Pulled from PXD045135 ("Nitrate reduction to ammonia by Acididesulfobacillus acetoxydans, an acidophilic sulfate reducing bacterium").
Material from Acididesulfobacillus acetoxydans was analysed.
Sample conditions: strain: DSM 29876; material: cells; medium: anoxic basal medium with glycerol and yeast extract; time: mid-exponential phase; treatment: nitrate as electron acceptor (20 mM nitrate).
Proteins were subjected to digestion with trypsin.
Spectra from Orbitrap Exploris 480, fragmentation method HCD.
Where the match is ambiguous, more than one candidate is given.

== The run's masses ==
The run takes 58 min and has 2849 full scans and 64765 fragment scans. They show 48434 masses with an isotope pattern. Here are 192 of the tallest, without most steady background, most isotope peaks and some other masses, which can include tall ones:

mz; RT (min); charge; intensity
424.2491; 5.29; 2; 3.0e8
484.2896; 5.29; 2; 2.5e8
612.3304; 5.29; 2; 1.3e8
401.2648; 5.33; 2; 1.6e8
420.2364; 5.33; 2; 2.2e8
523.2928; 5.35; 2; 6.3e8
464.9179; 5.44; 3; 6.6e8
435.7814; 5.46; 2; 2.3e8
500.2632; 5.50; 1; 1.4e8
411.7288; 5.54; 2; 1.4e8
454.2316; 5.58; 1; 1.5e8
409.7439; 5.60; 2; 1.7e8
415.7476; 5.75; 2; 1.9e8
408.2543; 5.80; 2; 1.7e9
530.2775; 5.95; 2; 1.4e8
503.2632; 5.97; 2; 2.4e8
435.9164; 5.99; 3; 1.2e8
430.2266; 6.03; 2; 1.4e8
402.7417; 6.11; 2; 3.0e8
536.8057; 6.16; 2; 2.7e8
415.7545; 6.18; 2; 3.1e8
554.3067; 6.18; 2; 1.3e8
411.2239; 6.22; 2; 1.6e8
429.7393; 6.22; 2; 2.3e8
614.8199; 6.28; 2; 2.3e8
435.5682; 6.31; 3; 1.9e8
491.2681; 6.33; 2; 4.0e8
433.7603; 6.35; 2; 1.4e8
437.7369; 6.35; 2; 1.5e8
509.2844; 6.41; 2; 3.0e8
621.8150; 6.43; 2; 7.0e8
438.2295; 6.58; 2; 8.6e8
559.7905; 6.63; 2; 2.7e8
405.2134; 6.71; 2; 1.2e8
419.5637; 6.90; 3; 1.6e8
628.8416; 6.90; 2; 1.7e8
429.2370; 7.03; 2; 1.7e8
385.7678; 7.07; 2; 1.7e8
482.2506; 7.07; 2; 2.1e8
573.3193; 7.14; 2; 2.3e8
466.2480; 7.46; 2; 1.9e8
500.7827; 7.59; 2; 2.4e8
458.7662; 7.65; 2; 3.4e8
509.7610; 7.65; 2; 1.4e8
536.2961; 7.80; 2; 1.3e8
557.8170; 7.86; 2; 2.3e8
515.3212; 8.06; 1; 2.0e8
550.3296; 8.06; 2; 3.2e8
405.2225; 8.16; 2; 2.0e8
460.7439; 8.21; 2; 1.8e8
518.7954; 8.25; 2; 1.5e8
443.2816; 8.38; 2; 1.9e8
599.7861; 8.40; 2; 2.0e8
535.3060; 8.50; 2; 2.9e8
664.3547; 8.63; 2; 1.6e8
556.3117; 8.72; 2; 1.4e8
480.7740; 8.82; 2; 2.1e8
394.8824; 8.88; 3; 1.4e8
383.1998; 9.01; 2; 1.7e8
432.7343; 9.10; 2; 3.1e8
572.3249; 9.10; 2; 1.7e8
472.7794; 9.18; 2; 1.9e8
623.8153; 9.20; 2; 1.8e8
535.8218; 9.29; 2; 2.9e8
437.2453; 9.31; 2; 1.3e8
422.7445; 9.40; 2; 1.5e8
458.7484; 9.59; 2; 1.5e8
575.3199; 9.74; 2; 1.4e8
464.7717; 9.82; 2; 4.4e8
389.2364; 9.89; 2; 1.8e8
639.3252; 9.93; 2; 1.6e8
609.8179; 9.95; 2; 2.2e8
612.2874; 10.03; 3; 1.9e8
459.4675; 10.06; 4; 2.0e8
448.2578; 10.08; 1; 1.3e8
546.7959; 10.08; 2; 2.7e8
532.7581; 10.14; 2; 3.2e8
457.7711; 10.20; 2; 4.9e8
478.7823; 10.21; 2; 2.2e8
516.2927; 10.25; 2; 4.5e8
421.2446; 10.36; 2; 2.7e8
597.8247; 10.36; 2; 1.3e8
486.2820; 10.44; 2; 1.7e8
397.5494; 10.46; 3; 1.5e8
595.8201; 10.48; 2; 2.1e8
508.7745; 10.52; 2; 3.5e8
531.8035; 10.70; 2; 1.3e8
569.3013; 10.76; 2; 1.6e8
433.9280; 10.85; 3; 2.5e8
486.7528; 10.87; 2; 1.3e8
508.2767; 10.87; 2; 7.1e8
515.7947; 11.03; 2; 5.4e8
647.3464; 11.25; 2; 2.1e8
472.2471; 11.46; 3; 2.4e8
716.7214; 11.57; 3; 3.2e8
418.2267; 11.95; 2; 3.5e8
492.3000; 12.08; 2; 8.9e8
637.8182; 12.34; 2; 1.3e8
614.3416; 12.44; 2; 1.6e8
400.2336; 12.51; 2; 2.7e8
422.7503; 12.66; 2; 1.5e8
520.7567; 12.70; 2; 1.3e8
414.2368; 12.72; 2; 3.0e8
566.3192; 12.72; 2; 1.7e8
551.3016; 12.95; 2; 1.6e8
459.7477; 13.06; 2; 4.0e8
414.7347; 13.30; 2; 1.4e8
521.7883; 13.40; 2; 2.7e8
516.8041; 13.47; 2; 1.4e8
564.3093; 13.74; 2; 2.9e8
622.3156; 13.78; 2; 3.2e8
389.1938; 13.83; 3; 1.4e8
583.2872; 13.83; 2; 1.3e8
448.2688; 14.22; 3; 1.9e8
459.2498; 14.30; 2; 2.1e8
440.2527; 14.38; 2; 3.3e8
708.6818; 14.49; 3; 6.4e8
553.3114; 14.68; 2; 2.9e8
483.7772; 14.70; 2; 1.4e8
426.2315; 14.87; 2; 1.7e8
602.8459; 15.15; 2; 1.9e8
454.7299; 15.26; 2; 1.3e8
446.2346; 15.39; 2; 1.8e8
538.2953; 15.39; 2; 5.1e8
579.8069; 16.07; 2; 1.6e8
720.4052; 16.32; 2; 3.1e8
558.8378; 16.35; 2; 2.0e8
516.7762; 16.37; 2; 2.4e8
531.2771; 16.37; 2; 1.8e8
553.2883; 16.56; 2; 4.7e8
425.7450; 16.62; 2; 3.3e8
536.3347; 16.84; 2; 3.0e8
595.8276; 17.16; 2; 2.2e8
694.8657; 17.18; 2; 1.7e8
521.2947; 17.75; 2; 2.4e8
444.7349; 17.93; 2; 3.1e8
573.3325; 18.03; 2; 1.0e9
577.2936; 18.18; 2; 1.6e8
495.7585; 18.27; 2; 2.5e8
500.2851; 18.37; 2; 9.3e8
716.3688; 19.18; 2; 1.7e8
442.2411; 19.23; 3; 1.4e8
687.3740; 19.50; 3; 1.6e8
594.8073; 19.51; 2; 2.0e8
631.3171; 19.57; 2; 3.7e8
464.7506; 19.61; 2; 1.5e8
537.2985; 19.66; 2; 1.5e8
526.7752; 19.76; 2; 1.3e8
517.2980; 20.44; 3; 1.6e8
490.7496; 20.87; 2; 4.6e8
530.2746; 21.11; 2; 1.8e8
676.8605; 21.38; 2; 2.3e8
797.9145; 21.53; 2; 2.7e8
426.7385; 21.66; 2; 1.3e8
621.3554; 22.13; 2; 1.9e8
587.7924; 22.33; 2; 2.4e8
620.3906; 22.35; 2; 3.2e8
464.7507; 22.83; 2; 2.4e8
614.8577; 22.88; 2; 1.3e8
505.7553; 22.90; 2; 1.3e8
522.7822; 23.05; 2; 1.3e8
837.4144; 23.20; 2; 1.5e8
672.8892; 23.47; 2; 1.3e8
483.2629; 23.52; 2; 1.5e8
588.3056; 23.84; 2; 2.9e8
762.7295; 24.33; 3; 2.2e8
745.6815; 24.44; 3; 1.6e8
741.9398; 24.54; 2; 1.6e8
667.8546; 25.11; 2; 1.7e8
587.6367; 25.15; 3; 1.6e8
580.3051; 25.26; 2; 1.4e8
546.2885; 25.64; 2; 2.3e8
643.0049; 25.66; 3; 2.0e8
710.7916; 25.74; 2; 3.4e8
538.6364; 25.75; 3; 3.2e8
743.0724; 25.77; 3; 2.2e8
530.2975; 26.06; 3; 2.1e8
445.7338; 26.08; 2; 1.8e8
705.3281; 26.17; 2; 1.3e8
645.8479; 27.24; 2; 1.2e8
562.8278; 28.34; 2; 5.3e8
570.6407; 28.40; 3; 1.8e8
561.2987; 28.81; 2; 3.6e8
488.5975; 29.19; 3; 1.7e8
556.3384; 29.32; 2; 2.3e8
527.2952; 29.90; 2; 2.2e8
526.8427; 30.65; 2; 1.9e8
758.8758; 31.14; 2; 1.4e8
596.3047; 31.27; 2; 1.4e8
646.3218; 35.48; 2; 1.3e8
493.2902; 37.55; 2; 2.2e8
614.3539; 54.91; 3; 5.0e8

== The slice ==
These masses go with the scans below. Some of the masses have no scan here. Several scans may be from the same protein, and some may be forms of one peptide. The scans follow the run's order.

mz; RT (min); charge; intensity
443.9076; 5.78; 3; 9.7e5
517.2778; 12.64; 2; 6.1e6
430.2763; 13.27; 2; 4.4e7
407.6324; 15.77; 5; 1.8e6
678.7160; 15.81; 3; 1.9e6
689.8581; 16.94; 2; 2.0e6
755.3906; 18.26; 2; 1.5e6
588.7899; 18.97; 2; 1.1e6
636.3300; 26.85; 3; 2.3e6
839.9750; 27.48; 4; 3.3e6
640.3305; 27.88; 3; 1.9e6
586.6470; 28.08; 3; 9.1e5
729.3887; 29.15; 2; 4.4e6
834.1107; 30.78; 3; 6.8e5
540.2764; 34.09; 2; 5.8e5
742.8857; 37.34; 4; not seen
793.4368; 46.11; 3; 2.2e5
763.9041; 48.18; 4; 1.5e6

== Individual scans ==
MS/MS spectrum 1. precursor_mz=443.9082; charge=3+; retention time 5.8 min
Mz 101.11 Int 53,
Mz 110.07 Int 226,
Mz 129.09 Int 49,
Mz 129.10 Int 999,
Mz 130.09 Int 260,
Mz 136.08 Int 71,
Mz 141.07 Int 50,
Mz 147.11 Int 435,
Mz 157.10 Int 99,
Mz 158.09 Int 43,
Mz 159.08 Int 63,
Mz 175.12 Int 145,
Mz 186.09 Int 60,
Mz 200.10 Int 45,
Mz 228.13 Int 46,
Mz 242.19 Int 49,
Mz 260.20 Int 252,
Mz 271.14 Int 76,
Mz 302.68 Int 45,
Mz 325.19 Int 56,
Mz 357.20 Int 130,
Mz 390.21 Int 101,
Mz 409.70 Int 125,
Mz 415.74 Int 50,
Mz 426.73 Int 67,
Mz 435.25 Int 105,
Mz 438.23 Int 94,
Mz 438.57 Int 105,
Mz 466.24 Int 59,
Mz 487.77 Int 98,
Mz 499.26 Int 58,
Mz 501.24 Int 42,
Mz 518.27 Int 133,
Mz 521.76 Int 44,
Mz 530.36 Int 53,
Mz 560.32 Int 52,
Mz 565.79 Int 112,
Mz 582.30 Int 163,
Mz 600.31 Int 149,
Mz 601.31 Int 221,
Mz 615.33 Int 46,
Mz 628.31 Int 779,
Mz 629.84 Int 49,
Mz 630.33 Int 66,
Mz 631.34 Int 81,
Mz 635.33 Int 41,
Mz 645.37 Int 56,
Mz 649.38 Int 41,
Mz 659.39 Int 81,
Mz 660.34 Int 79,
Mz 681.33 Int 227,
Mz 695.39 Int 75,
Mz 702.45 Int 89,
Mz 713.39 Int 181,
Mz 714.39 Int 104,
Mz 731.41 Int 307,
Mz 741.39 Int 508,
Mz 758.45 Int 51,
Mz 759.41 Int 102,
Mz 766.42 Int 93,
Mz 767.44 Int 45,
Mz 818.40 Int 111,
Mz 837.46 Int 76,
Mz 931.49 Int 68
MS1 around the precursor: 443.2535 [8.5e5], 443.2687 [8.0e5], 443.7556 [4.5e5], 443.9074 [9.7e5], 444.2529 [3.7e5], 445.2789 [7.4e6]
Candidate peptides:
* ANAVHAAIGGPHSK [high]
Source protein: 4-hydroxythreonine-4-phosphate dehydrogenase (DEACI_3188, A0A8S0Y0D8)
Annotation: [(101.11, "immonium K"), (110.07, "immonium H"), (129.10, "y1-H2O"), (130.09, "y1-NH3"), (147.11, "y1"), (158.09, "a2"), (186.09, "b2"), (228.13, "int IGG"), (438.23, "precursor-NH3 3+"), (438.57, "precursor-NH3 3+ M+1"), (487.77, "y10 2+"), (582.30, "y6"), (629.84, "y13 2+"), (630.33, "y13 2+ M+1"), (635.33, "b7"), (695.39, "y7"), (766.42, "y8"), (837.46, "y9")]
Probable co-eluting peptide: GVGREELK/2 at m/z 444.25, with b2 157.10, y2 260.20, b5 499.26, b6 628.31, y6 731.41, b7 741.39

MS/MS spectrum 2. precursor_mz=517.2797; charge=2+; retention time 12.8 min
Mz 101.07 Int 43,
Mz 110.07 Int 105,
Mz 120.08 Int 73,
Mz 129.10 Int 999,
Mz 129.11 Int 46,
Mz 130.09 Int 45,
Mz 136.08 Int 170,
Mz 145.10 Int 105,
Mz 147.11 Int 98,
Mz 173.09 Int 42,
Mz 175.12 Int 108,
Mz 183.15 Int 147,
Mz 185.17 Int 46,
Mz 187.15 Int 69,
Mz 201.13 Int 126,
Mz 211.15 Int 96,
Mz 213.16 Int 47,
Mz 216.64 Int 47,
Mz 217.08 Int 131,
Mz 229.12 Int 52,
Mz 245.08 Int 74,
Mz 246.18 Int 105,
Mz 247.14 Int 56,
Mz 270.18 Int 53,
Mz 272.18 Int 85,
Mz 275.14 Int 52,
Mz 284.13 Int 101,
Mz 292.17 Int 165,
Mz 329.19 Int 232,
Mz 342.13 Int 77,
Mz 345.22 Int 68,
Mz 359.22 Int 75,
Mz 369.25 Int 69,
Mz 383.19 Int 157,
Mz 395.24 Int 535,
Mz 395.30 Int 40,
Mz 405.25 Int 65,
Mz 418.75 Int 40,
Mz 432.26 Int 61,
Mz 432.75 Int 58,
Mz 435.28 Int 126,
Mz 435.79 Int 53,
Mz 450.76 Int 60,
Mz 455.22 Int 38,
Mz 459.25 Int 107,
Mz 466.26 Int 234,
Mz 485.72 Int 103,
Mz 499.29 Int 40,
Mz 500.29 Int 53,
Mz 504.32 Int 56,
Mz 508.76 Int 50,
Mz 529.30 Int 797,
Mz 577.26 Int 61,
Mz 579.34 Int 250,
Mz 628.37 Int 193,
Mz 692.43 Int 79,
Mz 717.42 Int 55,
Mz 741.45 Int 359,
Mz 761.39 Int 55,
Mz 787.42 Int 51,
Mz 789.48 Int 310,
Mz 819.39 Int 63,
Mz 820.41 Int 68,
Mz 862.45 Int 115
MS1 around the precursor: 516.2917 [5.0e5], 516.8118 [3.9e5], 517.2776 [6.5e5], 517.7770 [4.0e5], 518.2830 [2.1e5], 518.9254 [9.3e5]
Candidate peptides:
* DEPLLHPGR [high]
Source protein: Phenylalanine--tRNA ligase beta subunit (pheT, A0A8S0WEA0)
Annotation: [(110.07, "immonium H"), (129.11, "immonium R"), (175.12, "y1"), (217.08, "a2"), (245.08, "b2"), (329.19, "y3"), (342.13, "b3"), (395.24, "y7 2+"), (450.76, "y8-H2O 2+"), (455.22, "b4"), (466.26, "y4"), (508.76, "precursor-NH3 2+"), (579.34, "y5"), (692.43, "y6"), (789.48, "y7")]
Probable co-eluting peptide: YKLVPGEVK/2 at m/z 516.81, with y1 147.11, y2 246.18, b2 292.17, b3 405.25, y5 529.30, y6 628.37, y7 741.45

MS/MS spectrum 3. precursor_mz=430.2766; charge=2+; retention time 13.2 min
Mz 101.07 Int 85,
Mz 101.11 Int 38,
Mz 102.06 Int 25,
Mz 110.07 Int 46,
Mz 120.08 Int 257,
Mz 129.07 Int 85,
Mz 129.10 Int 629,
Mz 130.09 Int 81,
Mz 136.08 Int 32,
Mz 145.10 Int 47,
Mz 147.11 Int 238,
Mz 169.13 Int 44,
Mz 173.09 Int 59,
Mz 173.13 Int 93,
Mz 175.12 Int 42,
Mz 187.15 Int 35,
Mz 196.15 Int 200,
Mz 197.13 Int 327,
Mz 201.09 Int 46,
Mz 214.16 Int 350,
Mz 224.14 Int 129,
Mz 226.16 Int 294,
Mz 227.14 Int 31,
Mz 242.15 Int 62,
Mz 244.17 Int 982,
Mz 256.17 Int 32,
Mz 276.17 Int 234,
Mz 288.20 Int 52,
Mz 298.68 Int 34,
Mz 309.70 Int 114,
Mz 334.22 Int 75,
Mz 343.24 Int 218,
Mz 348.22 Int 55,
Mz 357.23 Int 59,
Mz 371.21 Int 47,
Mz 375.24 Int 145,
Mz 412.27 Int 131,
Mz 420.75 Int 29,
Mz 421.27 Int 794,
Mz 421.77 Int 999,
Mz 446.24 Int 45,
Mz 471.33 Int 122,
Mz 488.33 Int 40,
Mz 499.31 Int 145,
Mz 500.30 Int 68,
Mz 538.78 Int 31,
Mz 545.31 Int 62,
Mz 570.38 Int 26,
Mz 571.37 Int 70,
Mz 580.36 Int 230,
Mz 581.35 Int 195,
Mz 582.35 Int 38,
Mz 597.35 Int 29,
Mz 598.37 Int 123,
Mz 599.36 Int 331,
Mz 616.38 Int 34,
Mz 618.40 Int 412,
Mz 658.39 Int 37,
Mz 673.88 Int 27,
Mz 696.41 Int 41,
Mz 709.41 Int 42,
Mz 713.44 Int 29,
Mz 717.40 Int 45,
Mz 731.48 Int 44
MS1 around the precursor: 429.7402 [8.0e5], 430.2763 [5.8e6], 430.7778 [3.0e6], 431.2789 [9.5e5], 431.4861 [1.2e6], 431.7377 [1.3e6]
Candidate peptides:
* QIFKVPK [high]
Source protein: Translation initiation factor IF-2 (infB, A0A8S0W4N6)
Annotation: [(101.07, "a1"), (101.11, "immonium K"), (120.08, "immonium F"), (129.10, "y1-H2O"), (130.09, "y1-NH3"), (147.11, "y1"), (169.13, "int VP-CO"), (197.13, "int VP"), (214.16, "a2"), (224.14, "b2-H2O"), (226.16, "y2-H2O"), (227.14, "y2-NH3"), (242.15, "b2"), (244.17, "y2"), (276.17, "int FK"), (309.70, "y5 2+"), (343.24, "y3"), (348.22, "b6-H2O 2+"), (371.21, "b3-H2O"), (375.24, "int FKV"), (421.27, "precursor-H2O 2+"), (421.77, "precursor-NH3 2+"), (471.33, "y4"), (488.33, "int IFKV"), (499.31, "b4-H2O"), (598.37, "b5-H2O"), (599.36, "b5-NH3"), (616.38, "b5"), (618.40, "y5"), (696.41, "b6-NH3"), (713.44, "b6"), (731.48, "y6")]

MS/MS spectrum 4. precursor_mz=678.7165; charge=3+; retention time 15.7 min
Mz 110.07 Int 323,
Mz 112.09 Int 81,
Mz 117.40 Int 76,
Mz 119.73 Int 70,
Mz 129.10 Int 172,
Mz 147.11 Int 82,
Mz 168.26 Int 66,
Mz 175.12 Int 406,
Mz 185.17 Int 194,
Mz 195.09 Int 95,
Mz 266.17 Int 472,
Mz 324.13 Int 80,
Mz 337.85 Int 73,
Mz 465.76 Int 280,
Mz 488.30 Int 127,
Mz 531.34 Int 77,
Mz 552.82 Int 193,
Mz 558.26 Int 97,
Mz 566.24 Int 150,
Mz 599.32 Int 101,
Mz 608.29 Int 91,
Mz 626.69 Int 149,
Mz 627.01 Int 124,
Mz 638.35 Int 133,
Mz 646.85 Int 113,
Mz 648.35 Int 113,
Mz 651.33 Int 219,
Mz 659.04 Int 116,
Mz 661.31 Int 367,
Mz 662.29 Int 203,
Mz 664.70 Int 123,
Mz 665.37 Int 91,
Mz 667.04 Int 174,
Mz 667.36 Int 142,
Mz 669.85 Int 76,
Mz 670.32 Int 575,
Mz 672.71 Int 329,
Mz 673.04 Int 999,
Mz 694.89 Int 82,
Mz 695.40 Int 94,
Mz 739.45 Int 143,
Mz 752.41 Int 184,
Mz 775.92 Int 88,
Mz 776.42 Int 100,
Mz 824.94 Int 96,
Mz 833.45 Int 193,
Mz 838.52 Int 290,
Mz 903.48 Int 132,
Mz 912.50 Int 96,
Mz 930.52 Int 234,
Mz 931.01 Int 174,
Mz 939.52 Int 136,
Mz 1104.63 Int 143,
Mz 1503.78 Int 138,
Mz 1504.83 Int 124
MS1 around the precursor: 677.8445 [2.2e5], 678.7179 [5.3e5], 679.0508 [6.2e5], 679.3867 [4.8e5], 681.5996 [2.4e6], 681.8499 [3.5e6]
Candidate peptides:
* VIRDGVVVHEGNIDSLRR [high]
Source protein: Translation initiation factor IF-2 (infB, A0A8S0W4N6)
Annotation: [(110.07, "immonium H"), (112.09, "immonium R-NH3"), (175.12, "y1"), (185.17, "a2"), (266.17, "y4 2+"), (324.13, "int HEG"), (465.76, "y8 2+"), (488.30, "b9 2+"), (531.34, "y4"), (552.82, "b10 2+"), (638.35, "b12 2+"), (648.35, "y11 2+"), (672.71, "precursor-H2O 3+"), (673.04, "precursor-NH3 3+"), (694.89, "b13 2+"), (739.45, "b7"), (752.41, "b14 2+"), (775.92, "y14 2+"), (776.42, "y14 2+ M+1"), (824.94, "y15-NH3 2+"), (833.45, "y15 2+"), (838.52, "b8"), (912.50, "y8-H2O"), (930.52, "y8"), (1104.63, "b10"), (1503.78, "b14")]

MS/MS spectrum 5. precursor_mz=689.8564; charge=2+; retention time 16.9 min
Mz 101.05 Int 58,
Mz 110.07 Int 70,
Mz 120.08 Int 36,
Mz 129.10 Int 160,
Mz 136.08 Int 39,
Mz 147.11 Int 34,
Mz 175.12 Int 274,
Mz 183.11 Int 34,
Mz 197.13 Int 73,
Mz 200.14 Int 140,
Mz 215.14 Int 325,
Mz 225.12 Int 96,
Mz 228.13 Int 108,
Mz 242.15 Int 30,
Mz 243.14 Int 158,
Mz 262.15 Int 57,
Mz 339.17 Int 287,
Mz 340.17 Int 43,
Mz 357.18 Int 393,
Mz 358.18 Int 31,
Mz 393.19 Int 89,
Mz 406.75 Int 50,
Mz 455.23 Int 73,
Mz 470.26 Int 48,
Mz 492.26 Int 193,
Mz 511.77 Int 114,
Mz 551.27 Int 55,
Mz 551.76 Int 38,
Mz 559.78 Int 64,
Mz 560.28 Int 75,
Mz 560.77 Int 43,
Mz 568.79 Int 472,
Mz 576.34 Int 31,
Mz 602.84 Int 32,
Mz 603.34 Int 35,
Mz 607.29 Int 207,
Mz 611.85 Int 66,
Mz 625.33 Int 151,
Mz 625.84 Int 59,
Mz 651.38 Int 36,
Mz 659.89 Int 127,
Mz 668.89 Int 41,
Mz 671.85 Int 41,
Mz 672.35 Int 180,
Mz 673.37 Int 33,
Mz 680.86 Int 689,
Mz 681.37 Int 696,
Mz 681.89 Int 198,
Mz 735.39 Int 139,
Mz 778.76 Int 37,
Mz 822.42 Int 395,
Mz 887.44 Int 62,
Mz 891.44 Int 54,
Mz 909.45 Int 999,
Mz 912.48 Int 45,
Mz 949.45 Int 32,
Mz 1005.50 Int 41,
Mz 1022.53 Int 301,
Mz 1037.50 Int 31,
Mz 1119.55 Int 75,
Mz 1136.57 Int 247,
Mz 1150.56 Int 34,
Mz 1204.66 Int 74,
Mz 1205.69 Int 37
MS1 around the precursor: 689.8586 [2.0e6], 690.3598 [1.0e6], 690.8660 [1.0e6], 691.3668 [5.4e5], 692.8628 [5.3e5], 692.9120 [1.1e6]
Candidate peptides:
* ELNLSSKDVMSR [high]
Source protein: Translation initiation factor IF-2 (infB, A0A8S0W4N6)
Annotation: [(175.12, "y1"), (200.14, "int LN-CO"), (215.14, "a2"), (225.12, "b2-H2O"), (228.13, "int LN"), (243.14, "b2"), (262.15, "y2"), (339.17, "b3-H2O"), (357.18, "b3"), (393.19, "y3"), (455.23, "y8 2+"), (470.26, "b4"), (492.26, "y4"), (511.77, "y9 2+"), (559.78, "y10-H2O 2+"), (560.28, "y10-NH3 2+"), (568.79, "y10 2+"), (607.29, "y5"), (625.33, "y11 2+"), (680.86, "precursor-H2O 2+"), (735.39, "y6"), (822.42, "y7"), (887.44, "b8"), (891.44, "y8-H2O"), (909.45, "y8"), (1005.50, "y9-NH3"), (1022.53, "y9"), (1119.55, "y10-NH3"), (1136.57, "y10")]

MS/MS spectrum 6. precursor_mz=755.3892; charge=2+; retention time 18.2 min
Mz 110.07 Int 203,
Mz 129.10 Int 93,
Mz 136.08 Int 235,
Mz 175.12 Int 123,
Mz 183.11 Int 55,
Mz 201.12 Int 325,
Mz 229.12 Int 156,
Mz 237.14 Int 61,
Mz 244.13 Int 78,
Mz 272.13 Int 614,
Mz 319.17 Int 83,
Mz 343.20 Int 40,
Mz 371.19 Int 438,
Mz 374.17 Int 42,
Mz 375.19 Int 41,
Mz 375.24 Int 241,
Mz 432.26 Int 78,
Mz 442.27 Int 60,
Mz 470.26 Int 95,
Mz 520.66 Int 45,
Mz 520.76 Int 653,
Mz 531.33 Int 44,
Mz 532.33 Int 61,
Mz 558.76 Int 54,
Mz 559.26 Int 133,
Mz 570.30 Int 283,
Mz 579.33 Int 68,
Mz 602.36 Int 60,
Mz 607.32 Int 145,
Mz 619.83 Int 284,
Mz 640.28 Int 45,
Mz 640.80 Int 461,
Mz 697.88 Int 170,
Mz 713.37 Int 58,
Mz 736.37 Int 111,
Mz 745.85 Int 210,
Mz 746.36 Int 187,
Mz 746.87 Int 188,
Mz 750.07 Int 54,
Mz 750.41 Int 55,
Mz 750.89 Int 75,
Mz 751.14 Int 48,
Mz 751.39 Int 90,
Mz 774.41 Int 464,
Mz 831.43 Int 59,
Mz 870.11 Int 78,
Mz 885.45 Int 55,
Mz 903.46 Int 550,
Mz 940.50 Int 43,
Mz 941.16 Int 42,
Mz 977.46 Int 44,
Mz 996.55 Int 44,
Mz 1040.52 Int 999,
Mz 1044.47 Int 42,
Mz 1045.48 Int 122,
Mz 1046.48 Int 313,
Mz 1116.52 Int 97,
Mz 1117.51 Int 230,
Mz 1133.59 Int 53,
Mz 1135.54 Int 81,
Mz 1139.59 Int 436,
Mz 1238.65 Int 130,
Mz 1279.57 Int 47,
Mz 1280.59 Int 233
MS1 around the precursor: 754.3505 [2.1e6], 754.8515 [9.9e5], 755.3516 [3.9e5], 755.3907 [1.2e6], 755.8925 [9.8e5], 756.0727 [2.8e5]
Candidate peptides:
* DGVVVHEGNIDSLR [high]
Source protein: Translation initiation factor IF-2 (infB, A0A8S0W4N6)
Annotation: [(110.07, "immonium H"), (175.12, "y1"), (183.11, "int SL-H2O"), (201.12, "int SL"), (229.12, "int ID"), (237.14, "int VH"), (244.13, "a3"), (272.13, "b3"), (343.20, "a4"), (371.19, "b4"), (375.24, "y3"), (442.27, "a5"), (470.26, "b5"), (520.76, "y9 2+"), (570.30, "y10 2+"), (579.33, "a6"), (607.32, "b6"), (619.83, "y11 2+"), (697.88, "y13 2+"), (736.37, "b7"), (746.87, "precursor-NH3 2+"), (774.41, "y7"), (885.45, "y8-H2O"), (903.46, "y8"), (1040.52, "y9"), (1135.54, "b11"), (1139.59, "y10"), (1238.65, "y11")]

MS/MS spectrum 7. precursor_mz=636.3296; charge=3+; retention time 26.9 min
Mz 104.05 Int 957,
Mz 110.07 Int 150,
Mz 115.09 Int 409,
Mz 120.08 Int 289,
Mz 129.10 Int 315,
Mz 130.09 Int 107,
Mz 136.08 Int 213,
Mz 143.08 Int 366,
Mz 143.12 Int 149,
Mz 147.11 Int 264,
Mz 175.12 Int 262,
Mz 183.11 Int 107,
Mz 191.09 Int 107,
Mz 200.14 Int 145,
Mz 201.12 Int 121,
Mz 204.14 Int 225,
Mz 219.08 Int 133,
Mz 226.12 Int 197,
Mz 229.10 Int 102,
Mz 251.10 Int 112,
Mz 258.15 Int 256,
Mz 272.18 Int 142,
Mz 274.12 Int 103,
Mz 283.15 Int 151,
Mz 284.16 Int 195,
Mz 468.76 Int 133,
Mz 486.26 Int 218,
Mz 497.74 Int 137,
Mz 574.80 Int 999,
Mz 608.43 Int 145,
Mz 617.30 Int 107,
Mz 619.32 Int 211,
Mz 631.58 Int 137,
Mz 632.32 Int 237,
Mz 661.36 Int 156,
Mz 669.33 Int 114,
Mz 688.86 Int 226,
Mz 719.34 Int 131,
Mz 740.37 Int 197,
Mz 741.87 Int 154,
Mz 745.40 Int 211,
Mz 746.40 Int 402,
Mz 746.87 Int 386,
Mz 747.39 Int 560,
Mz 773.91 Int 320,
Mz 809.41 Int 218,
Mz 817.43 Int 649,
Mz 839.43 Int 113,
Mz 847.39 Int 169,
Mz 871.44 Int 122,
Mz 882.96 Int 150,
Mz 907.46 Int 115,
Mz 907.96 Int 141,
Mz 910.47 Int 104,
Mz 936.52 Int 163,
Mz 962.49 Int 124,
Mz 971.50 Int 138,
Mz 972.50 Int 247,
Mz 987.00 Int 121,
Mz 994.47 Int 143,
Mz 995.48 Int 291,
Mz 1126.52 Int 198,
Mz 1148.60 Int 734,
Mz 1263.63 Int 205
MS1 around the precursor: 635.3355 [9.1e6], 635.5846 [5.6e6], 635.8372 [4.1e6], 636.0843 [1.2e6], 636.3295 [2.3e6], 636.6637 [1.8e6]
Candidate peptides:
* AAMSGLLDPDFKETVQGK [high]
Source protein: Translation initiation factor IF-2 (infB, A0A8S0W4N6)
Annotation: [(104.05, "immonium M"), (115.09, "a2"), (120.08, "immonium F"), (129.10, "y1-H2O"), (130.09, "y1-NH3"), (143.08, "b2"), (147.11, "y1"), (183.11, "int TV-H2O"), (191.09, "int MS-CO"), (201.12, "int TV"), (204.14, "y2"), (219.08, "int MS"), (258.15, "y5-NH3 2+"), (274.12, "b3"), (468.76, "y8 2+"), (574.80, "y10 2+"), (617.30, "int PDFKE"), (632.32, "y11 2+"), (661.36, "y6"), (688.86, "y12 2+"), (745.40, "y13 2+"), (773.91, "y14 2+"), (817.43, "y15 2+"), (882.96, "y16 2+"), (936.52, "y8"), (1148.60, "y10"), (1263.63, "y11")]

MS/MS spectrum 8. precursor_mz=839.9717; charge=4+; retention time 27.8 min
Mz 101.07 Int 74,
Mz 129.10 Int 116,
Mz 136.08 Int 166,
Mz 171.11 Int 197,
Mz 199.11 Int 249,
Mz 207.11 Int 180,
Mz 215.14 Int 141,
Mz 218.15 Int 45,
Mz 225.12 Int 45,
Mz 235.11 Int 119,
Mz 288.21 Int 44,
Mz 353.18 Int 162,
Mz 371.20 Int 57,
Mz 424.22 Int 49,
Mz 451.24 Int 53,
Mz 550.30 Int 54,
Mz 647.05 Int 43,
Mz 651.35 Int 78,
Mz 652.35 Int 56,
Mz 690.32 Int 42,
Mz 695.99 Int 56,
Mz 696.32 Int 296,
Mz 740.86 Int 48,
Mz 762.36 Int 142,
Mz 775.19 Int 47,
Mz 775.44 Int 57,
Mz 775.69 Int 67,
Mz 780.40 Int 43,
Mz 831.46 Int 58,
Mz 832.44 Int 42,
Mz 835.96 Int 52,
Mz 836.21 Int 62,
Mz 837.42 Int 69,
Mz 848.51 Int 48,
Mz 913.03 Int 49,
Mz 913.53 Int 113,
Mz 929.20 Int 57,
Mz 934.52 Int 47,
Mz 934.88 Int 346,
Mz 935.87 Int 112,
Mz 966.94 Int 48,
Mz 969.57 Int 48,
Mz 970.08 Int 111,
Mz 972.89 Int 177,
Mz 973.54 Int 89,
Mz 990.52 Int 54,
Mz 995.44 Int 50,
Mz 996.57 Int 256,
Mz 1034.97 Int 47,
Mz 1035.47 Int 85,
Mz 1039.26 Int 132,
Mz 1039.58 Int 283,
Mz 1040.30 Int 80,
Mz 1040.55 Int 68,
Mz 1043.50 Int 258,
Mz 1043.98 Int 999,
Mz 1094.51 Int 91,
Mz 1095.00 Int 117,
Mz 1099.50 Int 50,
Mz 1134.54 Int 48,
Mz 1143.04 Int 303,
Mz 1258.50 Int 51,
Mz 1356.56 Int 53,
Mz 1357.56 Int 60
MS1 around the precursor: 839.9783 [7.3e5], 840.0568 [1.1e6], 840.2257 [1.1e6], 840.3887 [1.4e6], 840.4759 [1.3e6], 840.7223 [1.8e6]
Candidate peptides:
* ELQANPNRPAAGTVIEAELDKGKGPVATVLVAK [low]
Source protein: Translation initiation factor IF-2 (infB, A0A8S0W4N6), if the peptide is right
Annotation: [(101.07, "immonium Q"), (129.10, "y1-H2O"), (215.14, "a2"), (218.15, "y2"), (225.12, "b2-H2O"), (353.18, "b3-H2O"), (371.20, "b3"), (424.22, "b4-H2O"), (848.51, "y17 2+"), (913.03, "y18 2+"), (969.57, "y19 2+")]

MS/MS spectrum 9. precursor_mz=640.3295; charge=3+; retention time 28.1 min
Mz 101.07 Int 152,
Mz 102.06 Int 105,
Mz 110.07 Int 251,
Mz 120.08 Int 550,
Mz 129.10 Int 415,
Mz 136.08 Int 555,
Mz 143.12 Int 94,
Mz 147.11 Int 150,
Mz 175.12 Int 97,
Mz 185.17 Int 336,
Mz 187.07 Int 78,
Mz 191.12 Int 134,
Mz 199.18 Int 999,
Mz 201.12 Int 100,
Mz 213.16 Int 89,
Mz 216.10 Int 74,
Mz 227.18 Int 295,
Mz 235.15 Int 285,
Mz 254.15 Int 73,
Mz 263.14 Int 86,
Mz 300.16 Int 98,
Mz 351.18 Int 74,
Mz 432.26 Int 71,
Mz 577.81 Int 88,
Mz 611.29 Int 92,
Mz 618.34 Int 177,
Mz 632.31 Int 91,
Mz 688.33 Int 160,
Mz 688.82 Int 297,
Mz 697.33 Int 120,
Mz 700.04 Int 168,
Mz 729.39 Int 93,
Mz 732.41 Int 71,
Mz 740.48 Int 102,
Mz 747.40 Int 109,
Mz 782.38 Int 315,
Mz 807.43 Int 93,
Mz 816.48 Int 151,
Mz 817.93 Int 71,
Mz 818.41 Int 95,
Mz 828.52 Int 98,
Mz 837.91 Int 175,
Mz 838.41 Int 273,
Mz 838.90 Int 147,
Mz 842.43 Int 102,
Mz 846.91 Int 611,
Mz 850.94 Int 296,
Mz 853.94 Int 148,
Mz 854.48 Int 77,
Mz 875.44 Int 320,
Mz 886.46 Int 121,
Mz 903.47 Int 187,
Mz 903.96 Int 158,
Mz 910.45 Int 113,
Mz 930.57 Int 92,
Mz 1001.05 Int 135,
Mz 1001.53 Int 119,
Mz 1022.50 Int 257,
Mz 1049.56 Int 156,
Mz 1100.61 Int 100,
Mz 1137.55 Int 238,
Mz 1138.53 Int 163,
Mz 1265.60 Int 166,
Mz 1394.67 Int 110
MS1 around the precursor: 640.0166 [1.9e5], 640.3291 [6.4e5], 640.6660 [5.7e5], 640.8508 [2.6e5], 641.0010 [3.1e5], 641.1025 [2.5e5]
Candidate peptides:
* IIEGIQQDFGAEWRKE [high]
Source protein: Phenylalanine--tRNA ligase beta subunit (pheT, A0A8S0WEA0)
Annotation: [(101.07, "immonium Q"), (102.06, "immonium E"), (120.08, "immonium F"), (187.07, "int EG"), (199.18, "a2"), (227.18, "b2"), (300.16, "int IEG"), (432.26, "y3"), (618.34, "y4"), (688.33, "y11-H2O 2+"), (688.82, "y11-NH3 2+"), (697.33, "y11 2+"), (782.38, "y13 2+"), (818.41, "y6"), (837.91, "y14-H2O 2+"), (838.41, "y14-H2O 2+ M+1"), (846.91, "y14 2+"), (875.44, "y7"), (886.46, "b15 2+"), (1022.50, "y8"), (1137.55, "y9"), (1265.60, "y10")]

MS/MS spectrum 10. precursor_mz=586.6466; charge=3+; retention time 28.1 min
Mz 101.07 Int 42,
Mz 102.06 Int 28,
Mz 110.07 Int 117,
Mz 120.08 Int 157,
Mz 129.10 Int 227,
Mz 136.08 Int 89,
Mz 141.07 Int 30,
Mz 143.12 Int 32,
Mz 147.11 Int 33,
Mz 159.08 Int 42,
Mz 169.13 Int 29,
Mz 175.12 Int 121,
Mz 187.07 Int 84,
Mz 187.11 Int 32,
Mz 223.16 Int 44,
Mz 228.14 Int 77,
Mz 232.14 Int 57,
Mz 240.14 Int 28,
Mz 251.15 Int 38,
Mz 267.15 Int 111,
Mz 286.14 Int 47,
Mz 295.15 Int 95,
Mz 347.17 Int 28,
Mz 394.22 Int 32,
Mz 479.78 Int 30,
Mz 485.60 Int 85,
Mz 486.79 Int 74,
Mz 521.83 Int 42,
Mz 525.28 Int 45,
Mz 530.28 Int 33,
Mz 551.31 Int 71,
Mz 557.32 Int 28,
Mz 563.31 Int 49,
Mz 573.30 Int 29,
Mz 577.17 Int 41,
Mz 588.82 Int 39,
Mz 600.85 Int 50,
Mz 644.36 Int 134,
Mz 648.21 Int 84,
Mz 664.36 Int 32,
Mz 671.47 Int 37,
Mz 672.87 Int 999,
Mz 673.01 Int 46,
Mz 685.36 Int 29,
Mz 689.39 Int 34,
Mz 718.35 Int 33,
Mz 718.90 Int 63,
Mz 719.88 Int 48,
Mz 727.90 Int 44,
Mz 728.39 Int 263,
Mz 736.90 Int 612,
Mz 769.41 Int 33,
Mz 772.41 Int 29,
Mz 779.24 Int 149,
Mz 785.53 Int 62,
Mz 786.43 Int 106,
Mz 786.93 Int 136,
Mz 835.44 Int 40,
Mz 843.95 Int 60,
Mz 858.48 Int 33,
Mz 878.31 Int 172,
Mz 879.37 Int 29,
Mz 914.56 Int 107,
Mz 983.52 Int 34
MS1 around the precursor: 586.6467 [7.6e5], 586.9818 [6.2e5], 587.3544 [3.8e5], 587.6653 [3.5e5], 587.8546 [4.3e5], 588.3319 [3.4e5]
Candidate peptides:
* ADVQGSVEALRQSLER [high]
Source protein: Translation initiation factor IF-2 (infB, A0A8S0W4N6)
Annotation: [(101.07, "immonium Q"), (102.06, "immonium E"), (159.08, "a2"), (175.12, "y1"), (187.07, "b2"), (187.11, "int SV"), (228.14, "int VQ"), (286.14, "b3"), (486.79, "y8 2+"), (551.31, "y9 2+"), (600.85, "y10 2+"), (644.36, "y11 2+"), (664.36, "y12-NH3 2+"), (672.87, "y12 2+"), (718.90, "b14-H2O 2+"), (727.90, "y13-H2O 2+"), (728.39, "y13-NH3 2+"), (736.90, "y13 2+"), (786.43, "y14 2+"), (786.93, "y14 2+ M+1"), (835.44, "y15-NH3 2+"), (843.95, "y15 2+")]

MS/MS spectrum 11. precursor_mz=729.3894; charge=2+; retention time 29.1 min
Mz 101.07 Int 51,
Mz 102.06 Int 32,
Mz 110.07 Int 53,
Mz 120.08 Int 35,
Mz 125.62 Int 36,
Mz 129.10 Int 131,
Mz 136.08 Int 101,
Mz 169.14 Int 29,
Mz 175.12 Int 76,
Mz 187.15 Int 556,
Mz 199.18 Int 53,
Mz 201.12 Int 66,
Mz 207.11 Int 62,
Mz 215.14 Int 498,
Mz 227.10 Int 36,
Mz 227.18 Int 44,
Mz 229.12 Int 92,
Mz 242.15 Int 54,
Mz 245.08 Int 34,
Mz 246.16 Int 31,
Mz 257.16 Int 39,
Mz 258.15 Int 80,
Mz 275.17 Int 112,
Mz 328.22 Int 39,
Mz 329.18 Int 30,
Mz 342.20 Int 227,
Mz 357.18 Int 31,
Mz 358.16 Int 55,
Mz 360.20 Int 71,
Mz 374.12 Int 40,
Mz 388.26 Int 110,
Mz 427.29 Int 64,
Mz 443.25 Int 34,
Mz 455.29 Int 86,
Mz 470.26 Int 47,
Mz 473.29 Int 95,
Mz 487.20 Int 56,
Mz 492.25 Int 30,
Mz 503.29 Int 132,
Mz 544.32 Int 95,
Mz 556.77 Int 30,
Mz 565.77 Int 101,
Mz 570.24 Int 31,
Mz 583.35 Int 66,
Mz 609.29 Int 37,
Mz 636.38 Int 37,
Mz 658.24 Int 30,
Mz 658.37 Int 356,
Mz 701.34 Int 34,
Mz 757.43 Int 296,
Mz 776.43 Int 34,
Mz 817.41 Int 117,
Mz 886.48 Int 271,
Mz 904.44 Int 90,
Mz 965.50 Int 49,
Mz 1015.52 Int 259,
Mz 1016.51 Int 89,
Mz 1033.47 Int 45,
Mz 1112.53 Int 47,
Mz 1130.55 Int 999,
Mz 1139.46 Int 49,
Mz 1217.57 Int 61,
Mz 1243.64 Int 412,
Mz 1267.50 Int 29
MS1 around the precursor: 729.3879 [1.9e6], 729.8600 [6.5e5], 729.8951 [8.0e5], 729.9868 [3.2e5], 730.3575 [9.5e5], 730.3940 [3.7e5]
Candidate peptides:
* TLIDEEVNALNAR [high]
Source protein: Phenylalanine--tRNA ligase beta subunit (pheT, A0A8S0WEA0)
Annotation: [(102.06, "immonium E"), (175.12, "y1"), (187.15, "a2"), (199.18, "int LI-CO"), (201.12, "int ID-CO"), (215.14, "b2"), (227.18, "int LI"), (229.12, "int ID"), (245.08, "int DE"), (246.16, "y2"), (328.22, "b3"), (342.20, "int LID"), (358.16, "int IDE"), (360.20, "y3"), (374.12, "int DEE"), (443.25, "b4"), (473.29, "y4"), (487.20, "int IDEE"), (544.32, "y5"), (556.77, "y10-H2O 2+"), (658.37, "y6"), (701.34, "b6"), (757.43, "y7"), (886.48, "y8"), (1015.52, "y9"), (1112.53, "y10-H2O"), (1130.55, "y10"), (1243.64, "y11")]

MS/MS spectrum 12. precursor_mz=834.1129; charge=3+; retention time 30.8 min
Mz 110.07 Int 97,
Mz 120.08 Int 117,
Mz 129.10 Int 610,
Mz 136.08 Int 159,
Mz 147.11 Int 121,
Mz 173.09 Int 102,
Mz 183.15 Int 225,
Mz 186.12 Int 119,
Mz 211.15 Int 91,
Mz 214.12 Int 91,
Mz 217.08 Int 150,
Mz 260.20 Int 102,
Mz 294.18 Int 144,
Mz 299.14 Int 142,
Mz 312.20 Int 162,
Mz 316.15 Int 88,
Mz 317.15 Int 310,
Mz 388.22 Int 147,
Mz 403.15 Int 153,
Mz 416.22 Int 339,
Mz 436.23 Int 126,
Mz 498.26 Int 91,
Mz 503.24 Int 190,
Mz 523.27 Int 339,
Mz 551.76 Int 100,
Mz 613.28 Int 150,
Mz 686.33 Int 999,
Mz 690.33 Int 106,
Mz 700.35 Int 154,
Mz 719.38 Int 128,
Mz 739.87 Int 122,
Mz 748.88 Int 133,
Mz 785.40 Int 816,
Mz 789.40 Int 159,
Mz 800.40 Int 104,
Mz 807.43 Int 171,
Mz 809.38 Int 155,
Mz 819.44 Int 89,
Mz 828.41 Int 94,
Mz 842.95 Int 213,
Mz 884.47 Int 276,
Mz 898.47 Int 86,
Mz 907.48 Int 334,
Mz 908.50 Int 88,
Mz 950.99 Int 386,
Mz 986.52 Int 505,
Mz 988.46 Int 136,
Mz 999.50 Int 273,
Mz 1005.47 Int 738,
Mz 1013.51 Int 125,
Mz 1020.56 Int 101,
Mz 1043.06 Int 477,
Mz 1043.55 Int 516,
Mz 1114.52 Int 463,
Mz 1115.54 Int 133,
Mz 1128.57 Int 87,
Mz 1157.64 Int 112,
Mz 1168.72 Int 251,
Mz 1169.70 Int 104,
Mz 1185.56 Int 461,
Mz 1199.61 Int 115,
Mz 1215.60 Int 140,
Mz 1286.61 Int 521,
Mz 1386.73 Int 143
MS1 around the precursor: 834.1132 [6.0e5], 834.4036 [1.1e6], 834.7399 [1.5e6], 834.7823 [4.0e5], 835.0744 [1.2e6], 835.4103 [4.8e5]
Candidate peptides:
* TTNVIASEAGGITQHIGAYQVEIK [high]
Source protein: Translation initiation factor IF-2 (infB, A0A8S0W4N6)
Annotation: [(110.07, "immonium H"), (129.10, "y1-H2O"), (136.08, "immonium Y"), (147.11, "y1"), (260.20, "y2"), (299.14, "b3-H2O"), (317.15, "b3"), (388.22, "a4"), (416.22, "b4"), (436.23, "int QHIG"), (807.43, "y15 2+"), (842.95, "y16 2+"), (898.47, "y17-H2O 2+"), (907.48, "y8"), (950.99, "y18 2+"), (986.52, "y19 2+"), (1020.56, "y9"), (1043.06, "y20 2+"), (1157.64, "y10"), (1215.60, "b13"), (1386.73, "y12")]

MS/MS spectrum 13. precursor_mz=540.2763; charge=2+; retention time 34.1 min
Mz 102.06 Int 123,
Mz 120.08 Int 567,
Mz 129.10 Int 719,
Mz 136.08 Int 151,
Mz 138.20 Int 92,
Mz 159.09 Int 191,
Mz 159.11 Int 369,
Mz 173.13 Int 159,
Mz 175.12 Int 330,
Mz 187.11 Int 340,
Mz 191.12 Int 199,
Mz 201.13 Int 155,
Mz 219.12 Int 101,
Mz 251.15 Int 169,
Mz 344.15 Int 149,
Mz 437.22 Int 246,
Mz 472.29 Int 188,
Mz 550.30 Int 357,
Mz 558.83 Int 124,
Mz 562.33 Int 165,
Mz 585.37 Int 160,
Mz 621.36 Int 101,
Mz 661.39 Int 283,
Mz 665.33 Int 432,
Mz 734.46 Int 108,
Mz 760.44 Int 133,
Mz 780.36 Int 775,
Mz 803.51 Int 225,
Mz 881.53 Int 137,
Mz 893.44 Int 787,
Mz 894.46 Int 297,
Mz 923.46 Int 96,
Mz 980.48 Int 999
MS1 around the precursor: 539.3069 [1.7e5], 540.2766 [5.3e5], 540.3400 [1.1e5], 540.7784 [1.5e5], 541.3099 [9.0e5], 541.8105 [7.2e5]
Candidate peptides:
* VSLDDLFDR [high]
Source protein: Translation initiation factor IF-2 (infB, A0A8S0W4N6)
Annotation: [(120.08, "immonium F"), (159.11, "a2"), (173.13, "int SL-CO"), (175.12, "y1"), (187.11, "b2"), (201.13, "int SL"), (344.15, "int LDD"), (437.22, "y3"), (550.30, "y4"), (665.33, "y5"), (780.36, "y6"), (893.44, "y7"), (980.48, "y8")]

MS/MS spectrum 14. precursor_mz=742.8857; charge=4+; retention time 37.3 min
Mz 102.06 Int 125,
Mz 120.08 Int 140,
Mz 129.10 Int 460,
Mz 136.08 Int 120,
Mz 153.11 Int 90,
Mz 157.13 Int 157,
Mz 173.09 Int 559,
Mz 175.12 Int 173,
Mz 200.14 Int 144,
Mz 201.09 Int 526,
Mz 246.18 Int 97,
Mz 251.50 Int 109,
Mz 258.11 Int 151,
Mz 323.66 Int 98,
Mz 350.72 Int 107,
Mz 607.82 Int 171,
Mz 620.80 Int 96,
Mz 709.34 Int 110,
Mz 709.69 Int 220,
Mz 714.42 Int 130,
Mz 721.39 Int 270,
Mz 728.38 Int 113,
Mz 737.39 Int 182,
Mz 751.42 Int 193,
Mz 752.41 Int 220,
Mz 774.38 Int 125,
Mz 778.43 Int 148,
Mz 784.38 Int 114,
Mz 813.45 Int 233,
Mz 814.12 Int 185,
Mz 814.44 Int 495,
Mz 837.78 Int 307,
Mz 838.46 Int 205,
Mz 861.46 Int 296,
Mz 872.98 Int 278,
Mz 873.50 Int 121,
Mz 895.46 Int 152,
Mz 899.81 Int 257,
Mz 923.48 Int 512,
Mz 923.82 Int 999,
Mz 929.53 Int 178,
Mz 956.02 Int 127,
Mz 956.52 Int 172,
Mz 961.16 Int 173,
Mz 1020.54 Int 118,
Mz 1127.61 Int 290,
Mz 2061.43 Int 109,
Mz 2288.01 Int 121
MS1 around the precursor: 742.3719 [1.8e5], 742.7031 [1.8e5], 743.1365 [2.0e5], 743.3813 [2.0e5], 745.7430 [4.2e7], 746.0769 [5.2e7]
Candidate peptides:
* AEADAAWGSAKDAVALLNPLREEQGVMR [fairly high]
Source protein: Phenylalanine--tRNA ligase beta subunit (pheT, A0A8S0WEA0)
Annotation: [(102.06, "immonium E"), (173.09, "a2"), (175.12, "y1"), (201.09, "b2"), (607.82, "y10 2+"), (721.39, "y12 2+"), (813.45, "y14 2+"), (837.78, "y23 3+"), (861.46, "y24 3+"), (899.81, "y25 3+"), (923.48, "y26 3+"), (923.82, "y26 3+ M+1"), (956.02, "y17 2+"), (956.52, "y17 2+ M+1"), (1127.61, "y21 2+")]

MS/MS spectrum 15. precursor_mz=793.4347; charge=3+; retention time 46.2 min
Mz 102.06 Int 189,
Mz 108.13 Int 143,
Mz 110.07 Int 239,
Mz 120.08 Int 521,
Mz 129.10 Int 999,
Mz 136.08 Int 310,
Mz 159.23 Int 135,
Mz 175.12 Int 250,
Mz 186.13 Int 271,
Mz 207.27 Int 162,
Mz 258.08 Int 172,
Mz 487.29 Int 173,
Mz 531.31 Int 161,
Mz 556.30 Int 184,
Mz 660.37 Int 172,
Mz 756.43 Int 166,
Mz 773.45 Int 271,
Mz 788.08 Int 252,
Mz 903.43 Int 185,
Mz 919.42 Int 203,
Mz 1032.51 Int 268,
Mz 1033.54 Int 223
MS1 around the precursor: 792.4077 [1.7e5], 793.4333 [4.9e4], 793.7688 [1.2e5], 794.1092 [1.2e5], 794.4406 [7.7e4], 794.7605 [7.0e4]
Candidate peptides:
* FNDIKEGDIIEAFILEEVKR [fairly high]
Source protein: Translation initiation factor IF-2 (infB, A0A8S0W4N6)
Annotation: [(102.06, "immonium E"), (120.08, "immonium F"), (175.12, "y1"), (531.31, "y4"), (660.37, "y5"), (756.43, "y6-NH3"), (773.45, "y6"), (919.42, "b8"), (1032.51, "b9")]

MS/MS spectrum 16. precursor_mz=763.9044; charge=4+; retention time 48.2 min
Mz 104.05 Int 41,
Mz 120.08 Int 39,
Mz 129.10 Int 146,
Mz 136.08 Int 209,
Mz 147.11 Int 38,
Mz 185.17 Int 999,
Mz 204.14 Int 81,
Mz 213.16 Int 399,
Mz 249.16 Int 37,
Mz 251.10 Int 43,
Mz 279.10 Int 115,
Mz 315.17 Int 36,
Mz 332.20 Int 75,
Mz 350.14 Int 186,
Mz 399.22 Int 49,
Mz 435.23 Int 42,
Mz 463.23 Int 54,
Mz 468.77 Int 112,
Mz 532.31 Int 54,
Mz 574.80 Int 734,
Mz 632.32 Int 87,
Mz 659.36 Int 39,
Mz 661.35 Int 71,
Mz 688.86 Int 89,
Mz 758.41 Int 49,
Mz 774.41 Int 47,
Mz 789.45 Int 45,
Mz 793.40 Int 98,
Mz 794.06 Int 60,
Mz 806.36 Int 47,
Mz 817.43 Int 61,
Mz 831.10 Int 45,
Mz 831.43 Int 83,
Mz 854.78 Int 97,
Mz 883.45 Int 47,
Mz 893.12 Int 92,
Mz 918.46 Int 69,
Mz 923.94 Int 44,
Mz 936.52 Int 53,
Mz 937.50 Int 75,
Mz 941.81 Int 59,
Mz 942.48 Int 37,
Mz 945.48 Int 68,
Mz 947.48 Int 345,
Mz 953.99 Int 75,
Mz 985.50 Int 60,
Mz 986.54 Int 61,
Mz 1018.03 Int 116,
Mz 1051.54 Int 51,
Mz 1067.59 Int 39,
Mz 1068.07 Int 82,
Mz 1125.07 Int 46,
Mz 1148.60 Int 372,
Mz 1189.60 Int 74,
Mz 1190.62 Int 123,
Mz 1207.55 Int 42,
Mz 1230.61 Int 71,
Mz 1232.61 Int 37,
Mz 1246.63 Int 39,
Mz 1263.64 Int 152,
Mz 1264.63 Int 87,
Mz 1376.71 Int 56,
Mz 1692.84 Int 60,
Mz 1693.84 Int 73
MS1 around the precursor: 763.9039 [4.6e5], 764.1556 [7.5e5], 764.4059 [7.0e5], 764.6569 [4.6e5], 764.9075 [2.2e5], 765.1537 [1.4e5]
Against scan 7, the neutral mass is about 1145.62 Da heavier. Recurring here: scan 7's y8, y8 2+, y10, y10 2+, y11, y11 2+, y12 2+ and y15 2+.
Candidate peptides:
* VIYDAIEDVKAAMSGLLDPDFKETVQGK [fairly high]
Source protein: Translation initiation factor IF-2 (infB, A0A8S0W4N6)
Annotation: [(104.05, "immonium M"), (120.08, "immonium F"), (129.10, "y1-H2O"), (136.08, "immonium Y"), (147.11, "y1"), (185.17, "a2"), (204.14, "y2"), (213.16, "b2"), (251.10, "int YD-CO"), (279.10, "int YD"), (315.17, "y3-NH3"), (332.20, "y3"), (350.14, "int YDA"), (399.22, "int GLLD"), (468.77, "y8 2+"), (532.31, "y5"), (574.80, "y10 2+"), (632.32, "y11 2+"), (661.35, "y6"), (688.86, "y12 2+"), (789.45, "y7"), (793.40, "y22 3+"), (817.43, "y15 2+"), (831.10, "y23 3+"), (854.78, "y24 3+"), (893.12, "y25 3+"), (918.46, "y17 2+"), (936.52, "y8"), (945.48, "y18-NH3 2+"), (947.48, "y26 3+"), (953.99, "y18 2+"), (1018.03, "y19 2+"), (1051.54, "y9"), (1125.07, "y21 2+"), (1148.60, "y10"), (1189.60, "y22 2+"), (1263.64, "y11"), (1376.71, "y12")]

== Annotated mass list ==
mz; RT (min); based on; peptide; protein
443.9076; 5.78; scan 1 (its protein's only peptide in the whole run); ANAVHAAIGGPHSK; 4-hydroxythreonine-4-phosphate dehydrogenase (A0A8S0Y0D8) (rests on one peptide)
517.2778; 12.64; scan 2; DEPLLHPGR; pheT
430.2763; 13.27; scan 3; QIFKVPK; infB
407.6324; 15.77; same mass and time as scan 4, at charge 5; VIRDGVVVHEGNIDSLRR; infB
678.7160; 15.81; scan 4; VIRDGVVVHEGNIDSLRR; infB
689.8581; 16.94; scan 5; ELNLSSKDVMSR; infB
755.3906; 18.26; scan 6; DGVVVHEGNIDSLR; infB
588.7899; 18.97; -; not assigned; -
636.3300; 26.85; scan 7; AAMSGLLDPDFKETVQGK; infB
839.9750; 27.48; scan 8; ELQANPNRPAAGTVIEAELDKGKGPVATVLVAK (uncertain); infB, if the peptide is right
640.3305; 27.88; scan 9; IIEGIQQDFGAEWRKE; pheT
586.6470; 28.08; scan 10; ADVQGSVEALRQSLER; infB
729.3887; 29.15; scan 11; TLIDEEVNALNAR; pheT
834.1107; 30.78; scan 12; TTNVIASEAGGITQHIGAYQVEIK; infB
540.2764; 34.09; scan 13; VSLDDLFDR; infB
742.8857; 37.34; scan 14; AEADAAWGSAKDAVALLNPLREEQGVMR; pheT
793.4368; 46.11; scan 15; FNDIKEGDIIEAFILEEVKR; infB
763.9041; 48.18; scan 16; VIYDAIEDVKAAMSGLLDPDFKETVQGK; infB

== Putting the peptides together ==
- Scans 2, 9, 11 and 14: 4 peptides of Phenylalanine--tRNA ligase beta subunit (pheT, A0A8S0WEA0). These scans cover residues 524-551, 647-655 and 776-804 of its 804 residues.
- Scans 3, 4, 5, 6, 7, 10, 12, 13, 15 and 16: 10 peptides of Translation initiation factor IF-2 (infB, A0A8S0W4N6). These scans cover residues 12-23, 572-595, 831-839, 854-869, 929-956, 961-967, 989-1006 and 1027-1046 of its 1048 residues. Scan 8 may belong here too.